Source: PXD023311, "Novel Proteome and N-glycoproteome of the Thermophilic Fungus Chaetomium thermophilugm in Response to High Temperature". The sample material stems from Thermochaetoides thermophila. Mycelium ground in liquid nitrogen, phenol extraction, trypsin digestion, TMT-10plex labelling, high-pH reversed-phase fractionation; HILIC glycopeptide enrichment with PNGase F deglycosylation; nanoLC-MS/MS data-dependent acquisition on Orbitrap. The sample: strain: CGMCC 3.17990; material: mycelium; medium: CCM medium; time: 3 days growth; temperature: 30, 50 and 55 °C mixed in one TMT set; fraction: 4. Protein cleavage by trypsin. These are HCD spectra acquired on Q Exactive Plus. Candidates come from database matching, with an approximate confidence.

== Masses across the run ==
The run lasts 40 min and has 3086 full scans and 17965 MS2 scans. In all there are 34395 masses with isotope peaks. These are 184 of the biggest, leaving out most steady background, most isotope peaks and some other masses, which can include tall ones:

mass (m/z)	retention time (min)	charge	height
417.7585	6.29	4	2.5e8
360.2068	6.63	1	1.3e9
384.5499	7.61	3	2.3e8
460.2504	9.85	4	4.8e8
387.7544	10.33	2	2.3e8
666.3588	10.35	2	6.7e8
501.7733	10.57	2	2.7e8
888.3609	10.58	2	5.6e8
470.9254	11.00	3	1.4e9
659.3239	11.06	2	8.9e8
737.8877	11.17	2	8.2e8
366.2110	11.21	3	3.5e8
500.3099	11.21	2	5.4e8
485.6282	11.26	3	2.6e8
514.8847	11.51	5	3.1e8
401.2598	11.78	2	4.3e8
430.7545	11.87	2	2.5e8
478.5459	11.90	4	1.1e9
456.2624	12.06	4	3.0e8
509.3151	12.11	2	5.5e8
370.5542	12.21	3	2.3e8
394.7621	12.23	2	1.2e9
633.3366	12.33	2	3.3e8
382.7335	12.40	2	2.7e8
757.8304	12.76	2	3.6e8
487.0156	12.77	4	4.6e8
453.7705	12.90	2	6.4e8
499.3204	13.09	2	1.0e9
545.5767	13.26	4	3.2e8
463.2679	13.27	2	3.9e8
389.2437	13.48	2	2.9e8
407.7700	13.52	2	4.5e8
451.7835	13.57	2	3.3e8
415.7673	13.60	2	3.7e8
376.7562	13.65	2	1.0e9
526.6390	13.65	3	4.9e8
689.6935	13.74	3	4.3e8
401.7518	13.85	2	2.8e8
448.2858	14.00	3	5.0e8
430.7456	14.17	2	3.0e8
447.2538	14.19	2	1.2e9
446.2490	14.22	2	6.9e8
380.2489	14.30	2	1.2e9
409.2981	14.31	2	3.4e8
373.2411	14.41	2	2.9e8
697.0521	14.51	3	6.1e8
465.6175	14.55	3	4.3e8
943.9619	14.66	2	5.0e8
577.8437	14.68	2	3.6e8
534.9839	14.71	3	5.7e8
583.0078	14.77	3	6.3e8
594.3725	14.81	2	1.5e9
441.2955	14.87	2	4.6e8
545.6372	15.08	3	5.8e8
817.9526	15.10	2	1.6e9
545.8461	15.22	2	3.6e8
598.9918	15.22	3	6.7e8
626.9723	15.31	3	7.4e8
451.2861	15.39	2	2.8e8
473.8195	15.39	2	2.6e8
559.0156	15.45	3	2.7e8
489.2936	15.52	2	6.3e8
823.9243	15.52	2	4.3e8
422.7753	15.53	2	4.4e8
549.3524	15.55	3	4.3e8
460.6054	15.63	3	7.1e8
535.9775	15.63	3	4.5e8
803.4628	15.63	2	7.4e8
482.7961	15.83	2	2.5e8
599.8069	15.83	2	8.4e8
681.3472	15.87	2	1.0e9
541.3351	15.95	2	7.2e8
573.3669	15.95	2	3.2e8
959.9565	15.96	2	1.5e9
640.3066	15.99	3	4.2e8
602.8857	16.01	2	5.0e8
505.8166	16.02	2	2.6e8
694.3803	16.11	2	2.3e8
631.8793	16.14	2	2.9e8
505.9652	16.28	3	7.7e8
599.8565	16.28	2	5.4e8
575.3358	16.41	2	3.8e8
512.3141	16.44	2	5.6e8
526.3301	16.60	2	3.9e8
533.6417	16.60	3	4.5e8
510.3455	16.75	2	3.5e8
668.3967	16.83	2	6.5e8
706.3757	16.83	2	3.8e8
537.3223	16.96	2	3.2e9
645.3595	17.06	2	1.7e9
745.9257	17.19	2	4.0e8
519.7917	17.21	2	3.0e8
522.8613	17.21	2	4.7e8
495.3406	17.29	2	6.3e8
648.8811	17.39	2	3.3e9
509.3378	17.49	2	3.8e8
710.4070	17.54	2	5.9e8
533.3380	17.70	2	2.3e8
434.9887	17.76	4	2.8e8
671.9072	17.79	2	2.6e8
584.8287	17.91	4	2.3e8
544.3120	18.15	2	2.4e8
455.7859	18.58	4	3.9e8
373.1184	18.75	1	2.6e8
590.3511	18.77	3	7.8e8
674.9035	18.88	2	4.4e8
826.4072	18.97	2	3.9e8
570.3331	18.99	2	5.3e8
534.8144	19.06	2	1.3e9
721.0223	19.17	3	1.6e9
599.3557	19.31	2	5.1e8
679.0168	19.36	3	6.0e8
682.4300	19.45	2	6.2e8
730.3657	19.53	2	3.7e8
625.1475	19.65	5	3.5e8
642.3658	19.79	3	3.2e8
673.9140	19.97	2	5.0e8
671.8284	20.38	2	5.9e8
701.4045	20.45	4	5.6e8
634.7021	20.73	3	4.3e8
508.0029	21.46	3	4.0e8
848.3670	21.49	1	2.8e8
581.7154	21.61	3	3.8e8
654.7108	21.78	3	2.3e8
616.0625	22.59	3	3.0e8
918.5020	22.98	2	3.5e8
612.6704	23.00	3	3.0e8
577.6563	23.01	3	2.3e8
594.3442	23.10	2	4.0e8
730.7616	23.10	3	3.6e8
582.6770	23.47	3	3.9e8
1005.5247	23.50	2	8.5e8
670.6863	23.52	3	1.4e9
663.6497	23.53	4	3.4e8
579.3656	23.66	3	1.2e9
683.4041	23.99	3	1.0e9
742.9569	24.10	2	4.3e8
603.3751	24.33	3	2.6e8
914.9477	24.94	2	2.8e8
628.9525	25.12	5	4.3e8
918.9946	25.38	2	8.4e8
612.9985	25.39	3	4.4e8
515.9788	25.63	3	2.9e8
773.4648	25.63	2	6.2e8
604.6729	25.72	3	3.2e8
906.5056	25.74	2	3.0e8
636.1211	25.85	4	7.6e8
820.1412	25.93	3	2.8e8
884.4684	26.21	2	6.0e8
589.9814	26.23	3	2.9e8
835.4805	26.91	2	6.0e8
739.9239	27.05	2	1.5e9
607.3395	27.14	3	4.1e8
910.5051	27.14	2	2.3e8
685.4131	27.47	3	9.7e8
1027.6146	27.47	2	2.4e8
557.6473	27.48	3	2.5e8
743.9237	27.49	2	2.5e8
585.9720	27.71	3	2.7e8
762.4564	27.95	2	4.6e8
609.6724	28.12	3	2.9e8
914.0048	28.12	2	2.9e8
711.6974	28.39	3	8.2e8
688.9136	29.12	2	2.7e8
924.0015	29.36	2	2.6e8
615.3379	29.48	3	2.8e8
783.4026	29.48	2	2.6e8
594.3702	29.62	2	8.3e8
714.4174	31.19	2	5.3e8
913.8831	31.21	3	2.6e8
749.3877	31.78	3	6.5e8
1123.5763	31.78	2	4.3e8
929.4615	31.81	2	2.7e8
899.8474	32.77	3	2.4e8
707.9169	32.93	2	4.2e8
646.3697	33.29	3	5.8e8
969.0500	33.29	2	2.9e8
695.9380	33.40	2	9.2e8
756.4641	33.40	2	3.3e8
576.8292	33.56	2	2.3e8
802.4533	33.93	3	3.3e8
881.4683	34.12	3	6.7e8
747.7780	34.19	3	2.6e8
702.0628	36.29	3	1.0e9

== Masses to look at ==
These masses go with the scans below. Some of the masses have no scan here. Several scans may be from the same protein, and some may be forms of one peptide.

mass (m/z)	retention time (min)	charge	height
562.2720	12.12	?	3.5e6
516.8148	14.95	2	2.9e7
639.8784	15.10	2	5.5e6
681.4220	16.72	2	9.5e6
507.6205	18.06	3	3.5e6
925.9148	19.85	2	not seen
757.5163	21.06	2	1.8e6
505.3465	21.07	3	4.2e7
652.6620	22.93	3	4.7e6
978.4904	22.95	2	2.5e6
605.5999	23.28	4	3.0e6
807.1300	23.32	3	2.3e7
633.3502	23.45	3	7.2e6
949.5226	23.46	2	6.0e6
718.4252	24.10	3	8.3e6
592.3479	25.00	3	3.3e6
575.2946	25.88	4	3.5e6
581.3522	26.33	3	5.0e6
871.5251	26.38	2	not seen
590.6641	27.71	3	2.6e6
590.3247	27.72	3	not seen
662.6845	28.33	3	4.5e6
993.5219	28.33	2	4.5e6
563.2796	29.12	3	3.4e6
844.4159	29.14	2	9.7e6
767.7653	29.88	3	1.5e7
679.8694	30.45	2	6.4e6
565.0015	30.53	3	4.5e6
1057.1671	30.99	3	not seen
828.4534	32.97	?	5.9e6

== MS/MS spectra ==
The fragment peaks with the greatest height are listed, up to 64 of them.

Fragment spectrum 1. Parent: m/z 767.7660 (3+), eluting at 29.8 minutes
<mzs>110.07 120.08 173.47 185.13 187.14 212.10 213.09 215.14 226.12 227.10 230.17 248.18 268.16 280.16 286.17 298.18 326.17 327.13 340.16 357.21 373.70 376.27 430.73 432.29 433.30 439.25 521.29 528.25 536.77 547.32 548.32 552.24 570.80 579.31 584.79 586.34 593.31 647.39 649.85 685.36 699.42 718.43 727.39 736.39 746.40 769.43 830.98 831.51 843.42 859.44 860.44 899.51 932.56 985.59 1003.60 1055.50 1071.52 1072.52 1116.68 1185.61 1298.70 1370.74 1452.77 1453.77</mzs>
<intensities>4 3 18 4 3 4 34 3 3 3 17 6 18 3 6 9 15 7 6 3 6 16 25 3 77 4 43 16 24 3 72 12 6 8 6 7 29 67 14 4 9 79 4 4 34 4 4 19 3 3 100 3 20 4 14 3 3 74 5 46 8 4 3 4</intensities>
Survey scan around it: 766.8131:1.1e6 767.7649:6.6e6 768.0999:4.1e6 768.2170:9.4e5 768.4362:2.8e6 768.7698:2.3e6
Likeliest peptide: [TMT6plex]-YQPQNPDIIATLAVDGK[TMT6plex]
Reliability: 0.99
From: Histone-binding protein RBBP4-like N-terminal domain-containing protein (CTHT_0028490, G0S7Q9, Chaetomium thermophilum)
Peaks accounted for:
- b5, 860.44
- y5, 718.43
- y2, 433.30
- b7, 1072.52
- y3, 548.32
- y4, 647.39
- b8, 1185.61
- b2, 521.29
- internal PD, 213.09
- b4, 746.40
- y7, 932.56
- y6, 831.51
- internal IAT-H2O, 268.16
- cleaved tag, 230.17
- y1, 376.27
- internal PDI, 326.17
- y8, 1003.60
- internal PQNPD, 552.24
- b9, 1298.70
- internal NPD, 327.13
- internal IAT, 286.17
- internal PQN, 340.16
- y9, 1116.68
- y8-H2O, 985.59
- internal NP, 212.10
- internal PDII, 439.25
- b11-H2O M+1, 1453.77
- internal IA, 185.13
- internal QP, 226.12
- b11-H2O, 1452.77
- internal TL, 215.14
- b7-NH3, 1055.50
- internal ATLA, 357.21
- b5-NH3, 843.42
- internal TL-CO, 187.14

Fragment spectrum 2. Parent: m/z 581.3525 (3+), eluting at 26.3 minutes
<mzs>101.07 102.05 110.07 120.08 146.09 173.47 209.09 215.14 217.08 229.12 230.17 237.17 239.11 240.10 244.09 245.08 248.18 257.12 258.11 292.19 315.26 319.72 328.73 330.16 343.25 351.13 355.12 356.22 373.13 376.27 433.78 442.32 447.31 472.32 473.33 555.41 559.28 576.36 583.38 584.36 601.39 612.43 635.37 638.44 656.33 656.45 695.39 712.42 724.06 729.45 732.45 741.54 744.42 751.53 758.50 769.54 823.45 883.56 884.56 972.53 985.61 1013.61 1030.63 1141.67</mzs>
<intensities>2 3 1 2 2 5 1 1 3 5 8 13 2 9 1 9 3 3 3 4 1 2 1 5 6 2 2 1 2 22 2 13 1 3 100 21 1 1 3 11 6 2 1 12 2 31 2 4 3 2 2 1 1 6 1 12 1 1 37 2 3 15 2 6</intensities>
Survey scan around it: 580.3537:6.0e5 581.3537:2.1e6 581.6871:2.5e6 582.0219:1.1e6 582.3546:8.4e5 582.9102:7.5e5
Likeliest peptide: [TMT6plex]-LVLTLDEQQPK[TMT6plex]
Reliability: 0.99
From: Mating factor A secretion protein STE6-like protein (CTHT_0039760, G0S4D2, Chaetomium thermophilum)
Peaks accounted for:
- y2, 473.33
- b6, 884.56
- b4, 656.45
- y1, 376.27
- b3, 555.41
- b7, 1013.61
- b2, 442.32
- y2^2, 237.17
- b5, 769.54
- b4-H2O, 638.44
- y3-NH3, 584.36
- internal EQ-H2O, 240.10
- internal DE, 245.08
- cleaved tag, 230.17
- b1, 343.25
- b8, 1141.67
- b5-H2O, 751.53
- y3, 601.39
- internal LD, 229.12
- internal TLD, 330.16
- y4-NH3, 712.42
- immonium E, 102.05
- internal DE-CO, 217.08
- y3-H2O, 583.38
- a7, 985.61
- internal QQ, 257.12
- internal EQ, 258.11
- immonium Q, 101.07
- y4, 729.45
- internal DEQ-H2O, 355.12
- internal DEQ, 373.13
- internal LT, 215.14
- a5, 741.54
- a1, 315.26

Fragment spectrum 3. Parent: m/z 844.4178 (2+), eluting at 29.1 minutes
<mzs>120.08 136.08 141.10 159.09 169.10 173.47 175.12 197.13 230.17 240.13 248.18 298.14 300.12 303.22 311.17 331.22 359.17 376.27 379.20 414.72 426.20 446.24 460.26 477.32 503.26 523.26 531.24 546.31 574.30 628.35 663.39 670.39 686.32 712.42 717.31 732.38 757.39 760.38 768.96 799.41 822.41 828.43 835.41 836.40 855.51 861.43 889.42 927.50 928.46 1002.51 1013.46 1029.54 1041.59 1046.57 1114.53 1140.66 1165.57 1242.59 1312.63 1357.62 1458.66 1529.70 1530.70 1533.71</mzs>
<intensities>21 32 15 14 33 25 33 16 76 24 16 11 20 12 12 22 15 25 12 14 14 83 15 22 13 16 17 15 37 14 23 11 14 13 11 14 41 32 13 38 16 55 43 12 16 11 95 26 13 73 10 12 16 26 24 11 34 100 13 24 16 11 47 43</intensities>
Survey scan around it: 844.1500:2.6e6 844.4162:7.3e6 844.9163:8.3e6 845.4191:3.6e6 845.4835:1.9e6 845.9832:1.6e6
Likeliest peptide: [TMT6plex]-TDGAWELYFNSR
Reliability: 0.99
From: Nuclease-like protein (CTHT_0061690, G0SFD8, Chaetomium thermophilum)
Peaks accounted for:
- y10, 1242.59
- b6, 889.42
- b2, 446.24
- cleaved tag, 230.17
- b7, 1002.51
- precursor-H2O^2, 835.41
- y6, 799.41
- b4, 574.30
- b8, 1165.57
- y1, 175.12
- immonium Y, 136.08
- b5, 760.38
- y11, 1357.62
- y8, 1114.53
- b1, 331.22
- immonium F, 120.08
- y4, 523.26
- y3-NH3, 359.17
- a4, 546.31
- y5, 686.32
- a5, 732.38
- immonium W, 159.09
- b9, 1312.63
- y7, 928.46
- b3, 503.26
- a1, 303.22
- a6, 861.43

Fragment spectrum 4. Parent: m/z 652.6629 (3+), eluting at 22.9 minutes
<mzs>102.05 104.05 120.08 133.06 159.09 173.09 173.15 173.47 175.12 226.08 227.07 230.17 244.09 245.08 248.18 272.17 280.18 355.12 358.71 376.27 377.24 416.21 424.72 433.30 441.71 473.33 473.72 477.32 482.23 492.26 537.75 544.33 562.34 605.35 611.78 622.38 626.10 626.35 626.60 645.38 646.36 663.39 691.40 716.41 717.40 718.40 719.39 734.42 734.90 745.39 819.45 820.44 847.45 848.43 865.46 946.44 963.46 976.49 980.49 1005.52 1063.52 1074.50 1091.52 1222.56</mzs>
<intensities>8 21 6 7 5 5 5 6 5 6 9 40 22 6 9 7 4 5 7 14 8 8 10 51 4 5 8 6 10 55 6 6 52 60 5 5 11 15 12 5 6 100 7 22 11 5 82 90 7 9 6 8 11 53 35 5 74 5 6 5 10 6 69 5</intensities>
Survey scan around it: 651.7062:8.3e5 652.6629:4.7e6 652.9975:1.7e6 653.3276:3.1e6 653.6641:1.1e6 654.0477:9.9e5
Likeliest peptide: [TMT6plex]-FDLNEDQMATE[Carbamidomethyl]K[TMT6plex]
Reliability: 0.90
From: Transaldolase (CTHT_0013420, G0S1F6, Chaetomium thermophilum)
Peaks accounted for:
- y3, 663.39
- y4, 734.42
- b4, 719.39
- b6, 963.46
- b7, 1091.52
- b3, 605.35
- b2, 492.26
- b5, 848.43
- y2, 562.34
- cleaved tag, 230.17
- y5, 865.46
- internal NE, 244.09
- y4-H2O, 716.41
- immonium M, 104.05
- y1, 376.27
- y5-H2O, 847.45
- y4-NH3, 717.40
- a7, 1063.52
- y5-NH3^2, 424.72
- internal ED-H2O, 227.07
- immonium E, 102.05
- b1, 377.24
- a5, 820.44
- a4, 691.40
- y4-H2O^2, 358.71
- y3-NH3, 646.36
- immonium F, 120.08
- internal ED, 245.08
- internal NE-H2O, 226.08
- b7-NH3, 1074.50
- y2-H2O, 544.33
- internal AT, 173.09
- y3-H2O, 645.38
- b8, 1222.56
- y6-NH3, 976.49
- b6-NH3, 946.44

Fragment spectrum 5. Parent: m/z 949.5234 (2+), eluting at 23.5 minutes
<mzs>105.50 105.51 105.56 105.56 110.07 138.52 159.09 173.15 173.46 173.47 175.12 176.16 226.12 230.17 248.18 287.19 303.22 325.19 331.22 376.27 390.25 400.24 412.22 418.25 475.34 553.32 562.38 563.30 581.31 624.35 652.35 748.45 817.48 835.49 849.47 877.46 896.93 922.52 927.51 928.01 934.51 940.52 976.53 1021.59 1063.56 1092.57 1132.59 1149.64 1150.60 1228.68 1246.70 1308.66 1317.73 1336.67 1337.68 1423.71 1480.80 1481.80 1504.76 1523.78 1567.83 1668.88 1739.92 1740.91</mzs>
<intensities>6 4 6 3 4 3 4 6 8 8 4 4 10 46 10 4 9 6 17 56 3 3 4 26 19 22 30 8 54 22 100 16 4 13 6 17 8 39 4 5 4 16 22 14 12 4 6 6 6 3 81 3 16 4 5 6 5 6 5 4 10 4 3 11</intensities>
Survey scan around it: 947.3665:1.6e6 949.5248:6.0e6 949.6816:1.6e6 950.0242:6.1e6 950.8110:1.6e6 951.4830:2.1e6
Likeliest peptide: [TMT6plex]-TSYAPQVSSWSVK[TMT6plex]
Reliability: 0.99
From: Nuclease-like protein (CTHT_0061690, G0SFD8, Chaetomium thermophilum)
Peaks accounted for:
- b4, 652.35
- y9, 1246.70
- y1, 376.27
- b3, 581.31
- cleaved tag, 230.17
- y6, 922.52
- y3, 562.38
- b2, 418.25
- b7, 976.53
- a4, 624.35
- a3, 553.32
- y2, 475.34
- b1, 331.22
- b6, 877.46
- y4, 748.45
- y10, 1317.73
- precursor-H2O^2, 940.52
- y7, 1021.59
- y5, 835.49
- b8, 1063.56
- internal PQ, 226.12
- y12, 1567.83
- a1, 303.22
- b3-H2O, 563.30
- internal PQV, 325.19
- a6, 849.47
- y8, 1149.64
- b9-H2O, 1132.59
- b9, 1150.60
- y11 M+1, 1481.80
- b11, 1423.71
- y11, 1480.80
- b10 M+1, 1337.68
- b12-H2O, 1504.76
- b10, 1336.67
- immonium W, 159.09
- internal PQVS, 412.22
- y5-H2O, 817.48
- b2-H2O, 400.24
- y9-H2O, 1228.68
- a2, 390.25

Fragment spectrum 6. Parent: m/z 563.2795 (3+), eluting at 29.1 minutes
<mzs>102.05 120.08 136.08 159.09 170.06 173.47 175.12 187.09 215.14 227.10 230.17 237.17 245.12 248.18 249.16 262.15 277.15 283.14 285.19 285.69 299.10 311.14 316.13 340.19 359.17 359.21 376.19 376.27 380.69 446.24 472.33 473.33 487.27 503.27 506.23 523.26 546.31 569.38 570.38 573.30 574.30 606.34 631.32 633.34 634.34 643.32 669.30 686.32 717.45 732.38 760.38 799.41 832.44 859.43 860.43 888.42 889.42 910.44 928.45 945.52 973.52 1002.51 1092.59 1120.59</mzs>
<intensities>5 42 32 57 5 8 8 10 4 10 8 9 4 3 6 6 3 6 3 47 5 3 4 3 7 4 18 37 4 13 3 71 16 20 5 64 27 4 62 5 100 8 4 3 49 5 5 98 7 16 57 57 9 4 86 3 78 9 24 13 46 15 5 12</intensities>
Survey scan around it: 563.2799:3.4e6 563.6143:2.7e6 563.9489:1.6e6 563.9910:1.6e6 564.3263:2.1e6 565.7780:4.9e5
Same neutral mass as scan 3, at another charge and at about the same time. The peaks in common include scan 3's b5, b6, b7, y1, y4, y5, y6 and y7.
Likeliest peptide: [TMT6plex]-TDGAWELYFNSR
Reliability: 0.99
From: Nuclease-like protein (CTHT_0061690, G0SFD8, Chaetomium thermophilum)
Peaks accounted for:
- b4, 574.30
- y5, 686.32
- b6, 889.42
- y4, 523.26
- b5, 760.38
- y6, 799.41
- immonium W, 159.09
- immonium F, 120.08
- immonium Y, 136.08
- a4, 546.31
- y7, 928.45
- b3, 503.27
- y3, 376.19
- a5, 732.38
- b7, 1002.51
- b2, 446.24
- y7-H2O, 910.44
- cleaved tag, 230.17
- y1, 175.12
- y3-NH3, 359.17
- internal LY-CO, 249.16
- internal YF-CO, 283.14
- y2, 262.15
- y4-NH3, 506.23
- immonium E, 102.05
- y5-NH3, 669.30
- internal WE, 316.13
- y2-NH3, 245.12
- internal YF, 311.14
- internal LY, 277.15

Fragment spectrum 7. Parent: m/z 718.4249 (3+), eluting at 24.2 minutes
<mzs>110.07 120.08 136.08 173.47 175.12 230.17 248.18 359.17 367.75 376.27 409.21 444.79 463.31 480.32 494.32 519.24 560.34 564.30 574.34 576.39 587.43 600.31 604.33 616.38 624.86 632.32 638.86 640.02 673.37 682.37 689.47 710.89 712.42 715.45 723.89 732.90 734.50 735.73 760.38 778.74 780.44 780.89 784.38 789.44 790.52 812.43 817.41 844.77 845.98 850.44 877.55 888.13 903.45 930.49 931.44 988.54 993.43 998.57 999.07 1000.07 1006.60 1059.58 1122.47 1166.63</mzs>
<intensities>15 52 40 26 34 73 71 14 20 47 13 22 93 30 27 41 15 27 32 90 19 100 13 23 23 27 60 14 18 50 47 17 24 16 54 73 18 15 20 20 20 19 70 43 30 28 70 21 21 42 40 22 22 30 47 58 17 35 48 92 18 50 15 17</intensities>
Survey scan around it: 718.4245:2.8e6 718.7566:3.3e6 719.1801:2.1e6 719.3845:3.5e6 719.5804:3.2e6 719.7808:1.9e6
Likeliest peptide: [TMT6plex]-K[TMT6plex]FPGVC[Carbamidomethyl]ESTLLSK[TMT6plex]
Reliability: 0.99
From: Velvet domain-containing protein (CTHT_0053680, G0SBI3, Chaetomium thermophilum)
Peaks accounted for:
- y2, 463.31
- y3, 576.39
- cleaved tag, 230.17
- b9^2, 732.90
- b7^2, 638.86
- b9-H2O^2, 723.89
- immonium F, 120.08
- b8^2, 682.37
- y4, 689.47
- y1, 376.27
- b10^2, 789.44
- y6, 877.55
- b6^2, 574.34
- y5, 790.52
- b5^2, 494.32
- precursor-H2O^3, 712.42
- b4^2, 444.79
- b11^2, 845.98
- b2^2, 367.75
- b10-H2O^2, 780.44
- b1, 587.43
- b2, 734.50
- b8-H2O^2, 673.37
- y7, 1006.60
- y8, 1166.63
Probably mixed in: [TMT6plex]-GYNYGFVEYDDPGAAER, charge 3, m/z 718.00; its peaks: y1 175.12, b3 564.30, y6 600.31, b5 784.38, y9 993.43, y10 1122.47

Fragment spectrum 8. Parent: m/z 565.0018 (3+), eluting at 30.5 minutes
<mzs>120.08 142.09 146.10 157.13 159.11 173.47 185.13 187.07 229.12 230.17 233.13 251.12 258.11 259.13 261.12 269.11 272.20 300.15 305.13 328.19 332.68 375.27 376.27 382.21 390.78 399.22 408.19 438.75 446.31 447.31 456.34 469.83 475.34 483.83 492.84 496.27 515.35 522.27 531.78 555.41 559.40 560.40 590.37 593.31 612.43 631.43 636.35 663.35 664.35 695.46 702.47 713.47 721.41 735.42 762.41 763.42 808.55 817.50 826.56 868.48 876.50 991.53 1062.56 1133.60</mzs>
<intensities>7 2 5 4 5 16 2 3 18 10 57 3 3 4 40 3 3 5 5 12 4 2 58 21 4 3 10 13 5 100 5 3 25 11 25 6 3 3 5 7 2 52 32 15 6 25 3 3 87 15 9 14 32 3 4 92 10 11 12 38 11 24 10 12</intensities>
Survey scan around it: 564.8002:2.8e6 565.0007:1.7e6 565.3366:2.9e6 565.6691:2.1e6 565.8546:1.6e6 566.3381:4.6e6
Likeliest peptide: [TMT6plex]-EYAAVLDAAIAK[TMT6plex]
Reliability: 0.99
From: Transaldolase (CTHT_0013420, G0S1F6, Chaetomium thermophilum)
Peaks accounted for:
- y2, 447.31
- b5, 763.42
- b4, 664.35
- y1, 376.27
- y3, 560.40
- y4, 631.43
- b7, 991.53
- internal LD, 229.12
- b3, 593.31
- b9, 1133.60
- internal VLD, 328.19
- y6, 817.50
- b6, 876.50
- b8, 1062.56
- cleaved tag, 230.17
- y5, 702.47
- internal LDA, 300.15
- internal AI-CO, 157.13
- b2, 522.27
- a5, 735.42
- internal DAA, 258.11
- internal DA, 187.07
- internal AVLD, 399.22
- a4, 636.35
- internal AI, 185.13

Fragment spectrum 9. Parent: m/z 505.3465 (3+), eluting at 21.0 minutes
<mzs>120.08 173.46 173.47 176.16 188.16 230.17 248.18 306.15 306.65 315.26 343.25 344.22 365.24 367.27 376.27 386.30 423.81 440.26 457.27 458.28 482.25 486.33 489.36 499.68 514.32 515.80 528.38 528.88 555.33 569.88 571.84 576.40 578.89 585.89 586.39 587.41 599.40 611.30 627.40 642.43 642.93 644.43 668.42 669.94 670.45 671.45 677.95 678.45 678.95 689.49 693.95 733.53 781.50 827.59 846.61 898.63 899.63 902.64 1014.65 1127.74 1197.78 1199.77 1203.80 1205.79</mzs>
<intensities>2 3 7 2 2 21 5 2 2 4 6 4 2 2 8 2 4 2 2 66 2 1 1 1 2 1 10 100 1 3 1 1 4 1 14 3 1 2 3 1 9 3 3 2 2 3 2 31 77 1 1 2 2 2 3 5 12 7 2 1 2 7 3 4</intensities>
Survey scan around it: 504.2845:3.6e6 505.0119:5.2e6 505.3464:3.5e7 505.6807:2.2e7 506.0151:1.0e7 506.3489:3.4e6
Likeliest peptide: [TMT6plex]-LDPILK[TMT6plex]K[TMT6plex]
Reliability: 0.99
From: Putative lipid transfer protein (CTHT_0052550, G0SDP8, Chaetomium thermophilum)
Peaks accounted for:
- y5^2, 528.88
- b2, 458.28
- cleaved tag, 230.17
- y6^2, 586.39
- y1, 376.27
- b1, 343.25
- a1, 315.26
- y3^2, 423.81
- b6^2, 569.88
- y3, 846.61
- b4, 668.42
- y2, 733.53
- y2^2, 367.27
- b5, 781.50
- b3, 555.33

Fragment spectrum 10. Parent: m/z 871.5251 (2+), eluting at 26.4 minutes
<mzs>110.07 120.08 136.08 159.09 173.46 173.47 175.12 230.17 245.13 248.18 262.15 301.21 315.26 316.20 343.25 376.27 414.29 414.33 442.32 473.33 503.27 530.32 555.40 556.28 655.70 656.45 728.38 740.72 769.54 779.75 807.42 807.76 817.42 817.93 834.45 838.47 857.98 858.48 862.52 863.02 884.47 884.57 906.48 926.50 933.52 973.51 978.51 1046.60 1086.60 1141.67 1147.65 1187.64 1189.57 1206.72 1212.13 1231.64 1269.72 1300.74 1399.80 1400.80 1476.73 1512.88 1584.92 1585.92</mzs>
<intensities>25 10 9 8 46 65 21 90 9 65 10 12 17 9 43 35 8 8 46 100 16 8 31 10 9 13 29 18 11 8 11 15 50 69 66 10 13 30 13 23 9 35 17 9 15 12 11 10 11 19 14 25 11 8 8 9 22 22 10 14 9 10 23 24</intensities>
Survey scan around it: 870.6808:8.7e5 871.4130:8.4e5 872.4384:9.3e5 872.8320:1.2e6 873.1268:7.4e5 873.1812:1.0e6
The same neutral mass as scan 2, in a different charge state and at about the same time. Shared peaks include that scan's b2, b3, b4, b5, b6, b8, y1 and y2.
Likeliest peptide: [TMT6plex]-LVLTLDEQQPK[TMT6plex]
Reliability: 0.99
From: Mating factor A secretion protein STE6-like protein (CTHT_0039760, G0S4D2, Chaetomium thermophilum)
Peaks accounted for:
- y2, 473.33
- cleaved tag, 230.17
- b2, 442.32
- b1, 343.25
- y1, 376.27
- b6, 884.57
- b3, 555.40
- y5, 858.48
- y8, 1187.64
- precursor-NH3^2, 863.02
- b9, 1269.72
- y9, 1300.74
- b8, 1141.67
- a1, 315.26
- y10 M+1, 1400.80
- b4, 656.45
- precursor-H2O^2, 862.52
- y6, 973.51
- b5, 769.54
- y7, 1086.60
- y10, 1399.80
- a2, 414.33

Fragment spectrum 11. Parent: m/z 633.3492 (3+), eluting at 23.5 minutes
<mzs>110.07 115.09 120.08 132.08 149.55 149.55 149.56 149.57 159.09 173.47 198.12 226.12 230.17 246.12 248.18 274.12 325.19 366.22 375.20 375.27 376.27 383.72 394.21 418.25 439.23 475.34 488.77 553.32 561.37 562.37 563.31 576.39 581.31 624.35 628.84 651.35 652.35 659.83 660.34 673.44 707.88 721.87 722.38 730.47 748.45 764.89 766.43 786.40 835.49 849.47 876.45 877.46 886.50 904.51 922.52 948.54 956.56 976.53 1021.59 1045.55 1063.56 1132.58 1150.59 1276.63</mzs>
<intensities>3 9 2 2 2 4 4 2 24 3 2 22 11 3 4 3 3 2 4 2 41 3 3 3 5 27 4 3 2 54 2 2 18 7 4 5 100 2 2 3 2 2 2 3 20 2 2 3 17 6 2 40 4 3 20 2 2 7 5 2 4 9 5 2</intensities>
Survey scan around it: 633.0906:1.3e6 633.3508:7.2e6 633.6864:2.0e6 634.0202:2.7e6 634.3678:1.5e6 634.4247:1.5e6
The same neutral mass as scan 5, at another charge and at about the same time. Shared peaks include that scan's b9, y1, y2, y3, y4, y5, y6 and y7.
Likeliest peptide: [TMT6plex]-TSYAPQVSSWSVK[TMT6plex]
Reliability: 0.99
From: Nuclease-like protein (CTHT_0061690, G0SFD8, Chaetomium thermophilum)
Peaks accounted for:
- b4, 652.35
- y3, 562.37
- y1, 376.27
- b6, 877.46
- y2, 475.34
- immonium W, 159.09
- internal PQ, 226.12
- y6, 922.52
- y4, 748.45
- b3, 581.31
- y5, 835.49
- cleaved tag, 230.17
- b9-H2O, 1132.58
- a4, 624.35
- b7, 976.53
- a6, 849.47
- b9, 1150.59
- y7, 1021.59
- b8, 1063.56
- b2, 418.25
- internal SW, 274.12
- internal PQV, 325.19
- a3, 553.32
- internal SW-CO, 246.12
- y6-H2O, 904.51
- a7, 948.54
- internal PQ-CO, 198.12
- b3-H2O, 563.31
- y4-NH3^2, 366.22
- b8-H2O, 1045.55

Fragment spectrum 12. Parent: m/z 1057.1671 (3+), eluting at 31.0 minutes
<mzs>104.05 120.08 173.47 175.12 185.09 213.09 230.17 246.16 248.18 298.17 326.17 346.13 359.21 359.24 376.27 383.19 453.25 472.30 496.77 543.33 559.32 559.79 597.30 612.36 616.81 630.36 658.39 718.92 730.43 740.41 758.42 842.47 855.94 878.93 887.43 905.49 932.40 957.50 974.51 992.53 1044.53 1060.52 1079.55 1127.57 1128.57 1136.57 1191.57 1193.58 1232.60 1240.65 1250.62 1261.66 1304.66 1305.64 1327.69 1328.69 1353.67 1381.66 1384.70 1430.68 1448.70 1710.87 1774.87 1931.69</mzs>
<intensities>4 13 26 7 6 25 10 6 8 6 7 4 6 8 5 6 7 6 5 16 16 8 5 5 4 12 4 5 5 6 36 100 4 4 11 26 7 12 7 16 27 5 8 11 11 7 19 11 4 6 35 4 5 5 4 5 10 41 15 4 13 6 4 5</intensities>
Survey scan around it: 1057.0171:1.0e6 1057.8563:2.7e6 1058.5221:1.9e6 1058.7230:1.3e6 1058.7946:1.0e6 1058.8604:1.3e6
Likeliest peptide: no reliable match

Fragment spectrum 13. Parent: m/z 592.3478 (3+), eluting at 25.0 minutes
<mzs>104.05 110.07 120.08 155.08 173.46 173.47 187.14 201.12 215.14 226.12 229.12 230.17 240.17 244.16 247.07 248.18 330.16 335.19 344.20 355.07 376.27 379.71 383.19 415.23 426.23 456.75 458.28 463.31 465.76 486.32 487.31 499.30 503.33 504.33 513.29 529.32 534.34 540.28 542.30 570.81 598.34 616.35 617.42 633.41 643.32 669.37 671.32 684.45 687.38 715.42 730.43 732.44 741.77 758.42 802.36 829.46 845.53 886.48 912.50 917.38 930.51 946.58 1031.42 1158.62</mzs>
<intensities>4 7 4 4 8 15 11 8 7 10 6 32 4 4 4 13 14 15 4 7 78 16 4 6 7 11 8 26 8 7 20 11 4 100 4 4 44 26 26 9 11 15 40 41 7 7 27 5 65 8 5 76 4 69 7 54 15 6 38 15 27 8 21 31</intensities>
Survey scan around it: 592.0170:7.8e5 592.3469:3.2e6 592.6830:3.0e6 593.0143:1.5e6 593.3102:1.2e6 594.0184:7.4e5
Likeliest peptide: [TMT6plex]-LDASAAATLDIQK[TMT6plex]
Reliability: 0.99
From: Transaldolase (CTHT_0013420, G0S1F6, Chaetomium thermophilum)
Peaks accounted for:
- y2, 504.33
- y1, 376.27
- y4, 732.44
- b6, 758.42
- b5, 687.38
- b7, 829.46
- y3, 617.42
- b8-H2O, 912.50
- cleaved tag, 230.17
- b10, 1158.62
- b8, 930.51
- y2-NH3, 487.31
- b4, 616.35
- y5, 845.53
- internal TLD, 330.16
- b4-H2O, 598.34
- internal TL-CO, 187.14
- y6, 946.58
- b2, 458.28
- internal LD-CO, 201.12
- y4-NH3, 715.42
- b5-H2O, 669.37
- internal TL, 215.14
- y2-H2O, 486.32
- internal LD, 229.12
- a6, 730.43
- b3, 529.32
- y2-NH3^2, 244.16

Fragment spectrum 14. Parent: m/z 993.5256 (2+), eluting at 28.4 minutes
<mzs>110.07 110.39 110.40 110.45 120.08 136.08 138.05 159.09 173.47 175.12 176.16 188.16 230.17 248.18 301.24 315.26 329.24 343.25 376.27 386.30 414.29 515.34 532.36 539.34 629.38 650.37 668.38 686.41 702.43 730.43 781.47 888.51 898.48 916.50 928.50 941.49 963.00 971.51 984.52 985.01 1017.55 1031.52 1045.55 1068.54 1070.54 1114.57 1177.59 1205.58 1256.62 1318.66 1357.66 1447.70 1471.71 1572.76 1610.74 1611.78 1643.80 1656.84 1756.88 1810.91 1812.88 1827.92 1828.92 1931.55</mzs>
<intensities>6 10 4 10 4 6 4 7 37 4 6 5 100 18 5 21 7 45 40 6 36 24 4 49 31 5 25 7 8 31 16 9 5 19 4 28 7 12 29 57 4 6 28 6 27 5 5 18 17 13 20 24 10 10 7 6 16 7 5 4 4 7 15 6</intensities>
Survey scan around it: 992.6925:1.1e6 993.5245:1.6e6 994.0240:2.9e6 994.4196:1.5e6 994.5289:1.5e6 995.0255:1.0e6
Likeliest peptide: [TMT6plex]-LATNTWEC[Carbamidomethyl]LEYK[TMT6plex]
Reliability: 0.99
From: CBM1 domain-containing protein (CTHT_0017680, G0S2L6, Chaetomium thermophilum)
Peaks accounted for:
- cleaved tag, 230.17
- precursor-NH3^2, 985.01
- y2, 539.34
- b1, 343.25
- y1, 376.27
- b2, 414.29
- b5, 730.43
- b4, 629.38
- precursor-H2O^2, 984.52
- b7, 1045.55
- y5, 941.49
- y6, 1070.54
- y3, 668.38
- b3, 515.34
- b10, 1447.70
- a1, 315.26
- y8, 1357.66
- b6, 916.50
- b8, 1205.58
- y7, 1256.62
- y11, 1643.80
- y4, 781.47
- b9, 1318.66
- y10, 1572.76
- y9, 1471.71
- a6, 888.51
- a5, 702.43
- immonium W, 159.09
- a2, 386.30
- immonium Y, 136.08
- a8, 1177.59
- y3-H2O, 650.37
- a7, 1017.55

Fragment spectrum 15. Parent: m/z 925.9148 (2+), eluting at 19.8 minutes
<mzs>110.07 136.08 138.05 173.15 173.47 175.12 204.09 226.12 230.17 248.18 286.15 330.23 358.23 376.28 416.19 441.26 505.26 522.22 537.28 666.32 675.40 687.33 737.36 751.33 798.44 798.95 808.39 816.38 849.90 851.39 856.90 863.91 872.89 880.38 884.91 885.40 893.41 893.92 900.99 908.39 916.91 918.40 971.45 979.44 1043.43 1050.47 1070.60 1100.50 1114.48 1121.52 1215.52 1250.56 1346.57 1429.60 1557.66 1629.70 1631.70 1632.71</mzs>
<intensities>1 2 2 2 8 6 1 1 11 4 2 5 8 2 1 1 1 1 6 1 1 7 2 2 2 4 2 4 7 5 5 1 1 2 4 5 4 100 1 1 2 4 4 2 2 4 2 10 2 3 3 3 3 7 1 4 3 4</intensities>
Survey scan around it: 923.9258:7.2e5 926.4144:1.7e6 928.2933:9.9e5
Likeliest peptide: [TMT6plex]-QM[Oxidation]MDEYAAESFQR
Reliability: 0.99
From: 3-ketoacyl-CoA thiolase-like protein (CTHT_0064710, G0SG18, Chaetomium thermophilum)
Peaks accounted for:
- precursor-CH4SO^2, 893.92
- cleaved tag, 230.17
- y9, 1100.50
- b1, 358.23
- y12-CH4SO, 1429.60
- b4-CH4SO, 687.33
- y4, 537.28
- y1, 175.12
- a1, 330.23
- y8, 971.45
- b5-CH4SO, 816.38
- b7-CH4SO, 1050.47
- b9-CH4SO, 1250.56
- y11, 1346.57
- b8-CH4SO, 1121.52
- y10, 1215.52
- y2-NH3, 286.15
- b6-CH4SO, 979.44
- y7, 808.39
- b4, 751.33
- y6, 737.36
- precursor-H2O^2, 916.91
- b6, 1043.43
- immonium Y, 136.08
- b5, 880.38
- b7, 1114.48
- b2-CH4SO, 441.26
- b2, 505.26
- y5, 666.32

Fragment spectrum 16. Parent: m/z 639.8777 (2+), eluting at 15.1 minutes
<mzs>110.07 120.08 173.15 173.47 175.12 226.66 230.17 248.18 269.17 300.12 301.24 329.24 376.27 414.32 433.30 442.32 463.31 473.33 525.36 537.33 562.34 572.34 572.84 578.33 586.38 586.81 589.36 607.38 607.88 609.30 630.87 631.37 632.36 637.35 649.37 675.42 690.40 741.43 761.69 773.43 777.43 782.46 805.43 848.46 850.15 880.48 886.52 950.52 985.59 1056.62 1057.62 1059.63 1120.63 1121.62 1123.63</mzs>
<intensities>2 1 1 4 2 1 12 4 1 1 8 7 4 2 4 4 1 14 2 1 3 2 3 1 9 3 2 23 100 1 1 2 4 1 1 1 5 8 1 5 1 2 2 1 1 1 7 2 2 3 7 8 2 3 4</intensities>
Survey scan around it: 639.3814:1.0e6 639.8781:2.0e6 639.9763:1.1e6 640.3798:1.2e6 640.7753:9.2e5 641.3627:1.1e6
Likeliest peptide: [TMT6plex]-VLM[Oxidation]GAEGK[TMT6plex]
Reliability: 0.90
From: Small ribosomal subunit protein uS11m (CTHT_0056440, G0SC97, Chaetomium thermophilum)
Peaks accounted for:
- precursor-CH4SO^2, 607.88
- cleaved tag, 230.17
- a1, 301.24
- b1, 329.24
- y7-CH4SO, 886.52
- y5, 690.40
- y6-CH4SO, 773.43
- b2, 442.32
- y1, 376.27
- y2, 433.30
- y3, 562.34
- b3-CH4SO, 525.36
- y7, 950.52
- a2, 414.32
- b3, 589.36
- b6-CH4SO, 782.46
- precursor-H2O^2 M+1, 631.37
- precursor-H2O^2, 630.87

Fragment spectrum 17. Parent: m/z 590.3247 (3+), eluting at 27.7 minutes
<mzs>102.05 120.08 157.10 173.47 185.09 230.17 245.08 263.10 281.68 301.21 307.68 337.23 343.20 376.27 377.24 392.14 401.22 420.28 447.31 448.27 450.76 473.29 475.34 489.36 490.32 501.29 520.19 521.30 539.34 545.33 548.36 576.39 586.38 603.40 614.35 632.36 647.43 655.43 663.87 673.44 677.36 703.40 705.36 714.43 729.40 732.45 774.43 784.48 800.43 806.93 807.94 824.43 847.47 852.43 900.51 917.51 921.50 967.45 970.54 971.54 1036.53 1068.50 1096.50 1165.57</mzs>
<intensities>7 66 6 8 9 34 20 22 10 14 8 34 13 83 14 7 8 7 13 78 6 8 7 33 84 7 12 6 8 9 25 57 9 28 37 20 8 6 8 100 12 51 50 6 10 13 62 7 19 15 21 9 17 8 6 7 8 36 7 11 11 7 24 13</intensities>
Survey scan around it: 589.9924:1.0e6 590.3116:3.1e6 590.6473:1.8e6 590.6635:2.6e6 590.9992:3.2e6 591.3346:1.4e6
Likeliest peptide: [TMT6plex]-FPASAAFDEINK[TMT6plex] picked at isotope +1
Reliability: 0.98
From: Putative lipid transfer protein (CTHT_0052550, G0SDP8, Chaetomium thermophilum)
Peaks accounted for:
- y2, 490.32
- y1, 376.27
- immonium F, 120.08
- b6, 774.43
- b5, 703.40
- b4-H2O, 614.35
- cleaved tag, 230.17
- y3, 603.40
- b4, 632.36
- y5, 847.47
- b1, 377.24
- b9, 1165.57
- y4, 732.45
- b8, 1036.53
- y3-NH3, 586.38
- b3, 545.33
- b7, 921.50
- y2-NH3, 473.29
- internal FDE, 392.14
- immonium E, 102.05
- y4-H2O, 714.43

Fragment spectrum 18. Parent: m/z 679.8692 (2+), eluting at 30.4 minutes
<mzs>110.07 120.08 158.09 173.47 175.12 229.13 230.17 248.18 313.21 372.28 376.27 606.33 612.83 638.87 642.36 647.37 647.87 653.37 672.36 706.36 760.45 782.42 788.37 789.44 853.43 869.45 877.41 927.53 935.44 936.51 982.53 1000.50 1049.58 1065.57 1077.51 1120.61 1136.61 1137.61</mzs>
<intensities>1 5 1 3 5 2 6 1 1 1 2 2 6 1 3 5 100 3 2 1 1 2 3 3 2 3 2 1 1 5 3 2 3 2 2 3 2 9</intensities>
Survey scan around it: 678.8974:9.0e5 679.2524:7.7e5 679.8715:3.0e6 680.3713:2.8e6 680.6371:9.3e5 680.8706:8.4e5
Likeliest peptide: [TMT6plex]-M[Oxidation]LSEFFLAR
Reliability: 0.90
From: UNC-45/Cro1/She4 central domain-containing protein (CTHT_0004450, G0RXV7, Chaetomium thermophilum)
Peaks accounted for:
- precursor-CH4SO^2, 647.87
- cleaved tag, 230.17
- y1, 175.12
- immonium F, 120.08
- b6-CH4SO, 936.51
- y8, 982.53
- b4-CH4SO, 642.36
- y5, 653.37
- b7-CH4SO, 1049.58
- y7, 869.45
- b5, 853.43
- b6, 1000.50
- y2-NH3, 229.13
- y6, 782.42
- b4, 706.36
- y1-NH3, 158.09

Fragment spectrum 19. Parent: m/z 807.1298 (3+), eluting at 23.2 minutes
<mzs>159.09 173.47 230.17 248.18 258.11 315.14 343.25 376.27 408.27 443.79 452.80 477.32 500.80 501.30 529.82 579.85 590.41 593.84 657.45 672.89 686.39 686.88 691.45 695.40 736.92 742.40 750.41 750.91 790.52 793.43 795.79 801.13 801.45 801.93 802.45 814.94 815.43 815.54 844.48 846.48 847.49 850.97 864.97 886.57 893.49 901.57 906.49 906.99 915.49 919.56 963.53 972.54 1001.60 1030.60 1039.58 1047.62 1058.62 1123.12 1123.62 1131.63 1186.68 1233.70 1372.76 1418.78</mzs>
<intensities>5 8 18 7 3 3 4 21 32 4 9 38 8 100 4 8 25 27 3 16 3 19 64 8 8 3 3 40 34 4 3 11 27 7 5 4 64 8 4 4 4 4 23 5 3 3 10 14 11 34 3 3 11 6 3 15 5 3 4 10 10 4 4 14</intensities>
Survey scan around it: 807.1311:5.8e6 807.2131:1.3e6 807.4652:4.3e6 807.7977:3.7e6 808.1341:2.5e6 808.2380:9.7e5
Likeliest peptide: [TMT6plex]-IK[TMT6plex]DAN[Deamidated]GQWQEVTLTK[TMT6plex]
Reliability: 0.99
From: 3-ketoacyl-CoA thiolase-like protein (CTHT_0064710, G0SG18, Chaetomium thermophilum)
Peaks accounted for:
- b5^2, 501.30
- y4, 691.45
- b10^2, 815.43
- b9^2, 750.91
- y2, 477.32
- y5, 790.52
- y6, 919.56
- b3^2, 408.27
- b7^2, 593.84
- precursor-NH3^3, 801.45
- y3, 590.41
- b11^2, 864.97
- y1, 376.27
- b8^2, 686.88
- cleaved tag, 230.17
- y7, 1047.62
- y10, 1418.78
- b12-H2O^2 M+1, 906.99
- precursor-H2O^3, 801.13
- b12^2, 915.49
- b5, 1001.60
- b7, 1186.68
- b12-H2O^2, 906.49
- b3, 815.54
- y7-NH3, 1030.60
- immonium W, 159.09
- b4, 886.57
- b6, 1058.62
- y8, 1233.70
- b1, 343.25
- b8, 1372.76
- b4^2, 443.79
- b6^2, 529.82
- b9-NH3^2, 742.40
- internal QW, 315.14
- internal QE, 258.11

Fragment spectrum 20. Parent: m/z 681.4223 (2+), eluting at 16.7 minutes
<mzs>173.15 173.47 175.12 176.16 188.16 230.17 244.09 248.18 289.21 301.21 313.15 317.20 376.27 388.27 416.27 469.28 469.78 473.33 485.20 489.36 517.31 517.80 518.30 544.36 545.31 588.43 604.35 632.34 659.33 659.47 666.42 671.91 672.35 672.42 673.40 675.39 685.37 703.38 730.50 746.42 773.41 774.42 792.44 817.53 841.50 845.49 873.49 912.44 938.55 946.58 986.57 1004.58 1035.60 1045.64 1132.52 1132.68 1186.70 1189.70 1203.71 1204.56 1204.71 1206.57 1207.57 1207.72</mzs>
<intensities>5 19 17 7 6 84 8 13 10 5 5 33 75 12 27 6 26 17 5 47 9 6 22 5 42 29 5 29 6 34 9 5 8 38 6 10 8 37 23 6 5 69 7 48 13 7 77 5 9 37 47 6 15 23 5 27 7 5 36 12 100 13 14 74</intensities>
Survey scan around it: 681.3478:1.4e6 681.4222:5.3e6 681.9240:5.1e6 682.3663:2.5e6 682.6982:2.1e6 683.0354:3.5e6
Likeliest peptide: [TMT6plex]-SVESAAVIK[TMT6plex]
Reliability: 0.99
From: Nuclease-like protein (CTHT_0061690, G0SFD8, Chaetomium thermophilum)
Peaks accounted for:
- cleaved tag, 230.17
- b7, 873.49
- y1, 376.27
- b6, 774.42
- y6, 817.53
- b8, 986.57
- y2, 489.36
- b3, 545.31
- precursor-H2O^2, 672.42
- y7, 946.58
- b5, 703.38
- y4, 659.47
- b1, 317.20
- b4, 632.34
- y3, 588.43
- b2, 416.27
- y8, 1045.64
- y5, 730.50
- a2, 388.27
- a1, 289.21
- a5, 675.39
- a3, 517.31
- b5-H2O, 685.37
- a7, 845.49
- a6, 746.42

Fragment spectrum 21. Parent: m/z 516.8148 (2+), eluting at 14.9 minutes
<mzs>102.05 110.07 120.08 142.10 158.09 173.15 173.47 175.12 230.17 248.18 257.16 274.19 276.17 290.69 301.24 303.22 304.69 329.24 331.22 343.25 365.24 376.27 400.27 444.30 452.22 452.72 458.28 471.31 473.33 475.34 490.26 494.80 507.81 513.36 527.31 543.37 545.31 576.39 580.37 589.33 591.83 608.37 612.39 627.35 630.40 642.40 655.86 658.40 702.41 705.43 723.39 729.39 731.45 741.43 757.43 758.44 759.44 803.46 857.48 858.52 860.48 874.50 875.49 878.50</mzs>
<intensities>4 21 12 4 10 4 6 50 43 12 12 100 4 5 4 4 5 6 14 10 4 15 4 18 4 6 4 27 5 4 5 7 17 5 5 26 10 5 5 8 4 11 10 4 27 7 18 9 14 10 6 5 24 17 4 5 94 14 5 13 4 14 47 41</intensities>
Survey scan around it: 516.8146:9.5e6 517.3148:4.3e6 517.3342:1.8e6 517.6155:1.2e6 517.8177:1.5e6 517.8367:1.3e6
Likeliest peptide: [TMT6plex]-TLVSEVR
Reliability: 0.99
From: Nuclease-like protein (CTHT_0061690, G0SFD8, Chaetomium thermophilum)
Peaks accounted for:
- y2, 274.19
- b5, 759.44
- y1, 175.12
- cleaved tag, 230.17
- b4, 630.40
- b3, 543.37
- a5, 731.45
- b2, 444.30
- precursor-H2O^2, 507.81
- b5-H2O, 741.43
- y6, 702.41
- b1, 331.22
- b6, 858.52
- y2-NH3, 257.16
- y1-NH3, 158.09
- b4-H2O, 612.39
- y5, 589.33
- y4, 490.26
- a1, 303.22
- immonium E, 102.05

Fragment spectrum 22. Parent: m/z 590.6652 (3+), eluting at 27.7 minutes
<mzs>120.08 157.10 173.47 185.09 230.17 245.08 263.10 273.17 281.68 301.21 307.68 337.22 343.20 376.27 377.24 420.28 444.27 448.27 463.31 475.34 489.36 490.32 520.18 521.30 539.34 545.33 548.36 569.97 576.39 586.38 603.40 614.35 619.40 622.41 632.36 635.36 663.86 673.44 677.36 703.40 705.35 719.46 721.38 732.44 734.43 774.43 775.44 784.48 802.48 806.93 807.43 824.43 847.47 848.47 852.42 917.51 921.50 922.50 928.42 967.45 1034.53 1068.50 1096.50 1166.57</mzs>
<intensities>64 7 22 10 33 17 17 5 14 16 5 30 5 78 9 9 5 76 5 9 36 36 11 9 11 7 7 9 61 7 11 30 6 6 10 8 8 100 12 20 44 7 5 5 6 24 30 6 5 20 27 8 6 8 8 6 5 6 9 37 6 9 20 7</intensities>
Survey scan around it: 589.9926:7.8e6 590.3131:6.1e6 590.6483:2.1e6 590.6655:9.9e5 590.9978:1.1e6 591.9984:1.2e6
Likeliest peptide: [TMT6plex]-FPASAAFDEINK[TMT6plex] picked at isotope +2
Reliability: 0.90
From: Putative lipid transfer protein (CTHT_0052550, G0SDP8, Chaetomium thermophilum)
Peaks accounted for:
- y1, 376.27
- immonium F, 120.08
- y2, 490.32
- cleaved tag, 230.17
- b4-H2O, 614.35
- b6 M+1, 775.44
- b6, 774.43
- b5, 703.40
- y3, 603.40
- b4, 632.36
- b1, 377.24
- y5 M+1, 848.47
- b3, 545.33
- y3-NH3, 586.38
- b7 M+1, 922.50
- y5, 847.47
- b7, 921.50
- y4, 732.44

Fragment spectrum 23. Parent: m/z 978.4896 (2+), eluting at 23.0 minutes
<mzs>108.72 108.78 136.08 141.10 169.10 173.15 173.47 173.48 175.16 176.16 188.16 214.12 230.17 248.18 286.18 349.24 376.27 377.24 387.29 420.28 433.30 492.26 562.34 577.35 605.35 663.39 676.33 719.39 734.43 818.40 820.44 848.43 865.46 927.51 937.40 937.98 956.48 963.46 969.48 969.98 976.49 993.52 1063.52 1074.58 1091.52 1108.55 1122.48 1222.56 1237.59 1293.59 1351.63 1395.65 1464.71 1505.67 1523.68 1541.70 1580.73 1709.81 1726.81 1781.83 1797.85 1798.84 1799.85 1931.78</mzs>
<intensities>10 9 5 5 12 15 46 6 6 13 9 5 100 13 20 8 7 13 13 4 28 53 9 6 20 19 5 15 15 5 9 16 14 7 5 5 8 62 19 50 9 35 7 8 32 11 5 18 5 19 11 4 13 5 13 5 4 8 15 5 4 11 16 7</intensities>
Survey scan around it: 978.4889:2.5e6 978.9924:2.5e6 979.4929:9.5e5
The same neutral mass as scan 4, in a different charge state and at about the same time. Shared peaks include scan 4's b6, b7, b8, y1, y2, y3, y4 and y5.
Likeliest peptide: [TMT6plex]-FDLNEDQMATE[Carbamidomethyl]K[TMT6plex]
Reliability: 0.90
From: Transaldolase (CTHT_0013420, G0S1F6, Chaetomium thermophilum)
Peaks accounted for:
- cleaved tag, 230.17
- b6, 963.46
- b2, 492.26
- precursor-NH3^2, 969.98
- y6, 993.52
- b7, 1091.52
- b3, 605.35
- b9, 1293.59
- y3, 663.39
- precursor-H2O^2, 969.48
- b8, 1222.56
- b5, 848.43
- y4, 734.43
- b4, 719.39
- y5, 865.46
- y10, 1464.71
- b1, 377.24
- y9, 1351.63
- y7, 1108.55
- y2, 562.34
- y6-NH3, 976.49
- a5, 820.44
- a1, 349.24
- y1, 376.27
- a7, 1063.52
- a3, 577.35
- y9^2, 676.33
- y8, 1237.59

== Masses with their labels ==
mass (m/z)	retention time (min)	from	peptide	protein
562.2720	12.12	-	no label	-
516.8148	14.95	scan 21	[TMT6plex]-TLVSEVR	Nuclease-like protein (G0SFD8)
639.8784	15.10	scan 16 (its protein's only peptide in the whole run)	[TMT6plex]-VLM[Oxidation]GAEGK[TMT6plex]	Small ribosomal subunit protein uS11m (G0SC97) (rests on one peptide)
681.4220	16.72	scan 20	[TMT6plex]-SVESAAVIK[TMT6plex]	Nuclease-like protein (G0SFD8)
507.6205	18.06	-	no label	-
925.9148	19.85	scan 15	[TMT6plex]-QM[Oxidation]MDEYAAESFQR	3-ketoacyl-CoA thiolase-like protein (G0SG18)
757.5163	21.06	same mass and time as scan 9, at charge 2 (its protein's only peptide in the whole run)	[TMT6plex]-LDPILK[TMT6plex]K[TMT6plex]	Putative lipid transfer protein (G0SDP8) (rests on one peptide)
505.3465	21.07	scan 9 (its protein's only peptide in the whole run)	[TMT6plex]-LDPILK[TMT6plex]K[TMT6plex]	Putative lipid transfer protein (G0SDP8) (rests on one peptide)
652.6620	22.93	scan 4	[TMT6plex]-FDLNEDQMATE[Carbamidomethyl]K[TMT6plex]	Transaldolase (G0S1F6)
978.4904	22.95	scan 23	[TMT6plex]-FDLNEDQMATE[Carbamidomethyl]K[TMT6plex]	Transaldolase (G0S1F6)
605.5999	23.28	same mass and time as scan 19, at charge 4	[TMT6plex]-IK[TMT6plex]DAN[Deamidated]GQWQEVTLTK[TMT6plex]	3-ketoacyl-CoA thiolase-like protein (G0SG18)
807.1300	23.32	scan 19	[TMT6plex]-IK[TMT6plex]DAN[Deamidated]GQWQEVTLTK[TMT6plex]	3-ketoacyl-CoA thiolase-like protein (G0SG18)
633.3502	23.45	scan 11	[TMT6plex]-TSYAPQVSSWSVK[TMT6plex]	Nuclease-like protein (G0SFD8)
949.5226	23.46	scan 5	[TMT6plex]-TSYAPQVSSWSVK[TMT6plex]	Nuclease-like protein (G0SFD8)
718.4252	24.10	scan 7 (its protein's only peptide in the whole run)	[TMT6plex]-K[TMT6plex]FPGVC[Carbamidomethyl]ESTLLSK[TMT6plex]	Velvet domain-containing protein (G0SBI3) (rests on one peptide)
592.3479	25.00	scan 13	[TMT6plex]-LDASAAATLDIQK[TMT6plex]	Transaldolase (G0S1F6)
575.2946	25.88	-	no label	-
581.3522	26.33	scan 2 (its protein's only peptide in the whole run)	[TMT6plex]-LVLTLDEQQPK[TMT6plex]	Mating factor A secretion protein STE6-like protein (G0S4D2) (rests on one peptide)
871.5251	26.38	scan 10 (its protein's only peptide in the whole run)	[TMT6plex]-LVLTLDEQQPK[TMT6plex]	Mating factor A secretion protein STE6-like protein (G0S4D2) (rests on one peptide)
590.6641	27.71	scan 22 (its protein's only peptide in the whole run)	[TMT6plex]-FPASAAFDEINK[TMT6plex] picked at isotope +2	Putative lipid transfer protein (G0SDP8) (rests on one peptide)
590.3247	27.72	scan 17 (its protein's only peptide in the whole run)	[TMT6plex]-FPASAAFDEINK[TMT6plex] picked at isotope +1	Putative lipid transfer protein (G0SDP8) (rests on one peptide)
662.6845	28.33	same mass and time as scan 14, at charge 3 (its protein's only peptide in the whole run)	[TMT6plex]-LATNTWEC[Carbamidomethyl]LEYK[TMT6plex]	CBM1 domain-containing protein (G0S2L6) (rests on one peptide)
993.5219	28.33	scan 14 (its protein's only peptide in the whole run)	[TMT6plex]-LATNTWEC[Carbamidomethyl]LEYK[TMT6plex]	CBM1 domain-containing protein (G0S2L6) (rests on one peptide)
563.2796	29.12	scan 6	[TMT6plex]-TDGAWELYFNSR	Nuclease-like protein (G0SFD8)
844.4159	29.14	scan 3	[TMT6plex]-TDGAWELYFNSR	Nuclease-like protein (G0SFD8)
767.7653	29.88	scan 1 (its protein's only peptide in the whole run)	[TMT6plex]-YQPQNPDIIATLAVDGK[TMT6plex]	Histone-binding protein RBBP4-like N-terminal domain-containing protein (G0S7Q9) (rests on one peptide)
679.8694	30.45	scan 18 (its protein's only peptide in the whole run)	[TMT6plex]-M[Oxidation]LSEFFLAR	UNC-45/Cro1/She4 central domain-containing protein (G0RXV7) (rests on one peptide)
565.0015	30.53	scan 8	[TMT6plex]-EYAAVLDAAIAK[TMT6plex]	Transaldolase (G0S1F6)
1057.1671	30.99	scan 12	no label	-
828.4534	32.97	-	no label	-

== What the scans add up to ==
- Scans 3, 5, 6, 11, 20 and 21: 4 peptides of Nuclease-like protein (CTHT_0061690, G0SFD8, Chaetomium thermophilum). These scans cover residues 105-116, 421-433, 475-483 and 602-608 of its 733 residues.
- Scans 4, 8, 13 and 23: 3 peptides of Transaldolase (CTHT_0013420, G0S1F6, Chaetomium thermophilum). These scans cover residues 48-59, 260-272 and 284-295 of its 321 residues.
- Scans 9, 17 and 22: 2 peptides of Putative lipid transfer protein (CTHT_0052550, G0SDP8, Chaetomium thermophilum). These scans cover residues 8-19 and 113-119 of its 126 residues.
- Scans 15 and 19: 2 peptides of 3-ketoacyl-CoA thiolase-like protein (CTHT_0064710, G0SG18, Chaetomium thermophilum). These scans cover residues 189-201 and 222-236 of its 415 residues.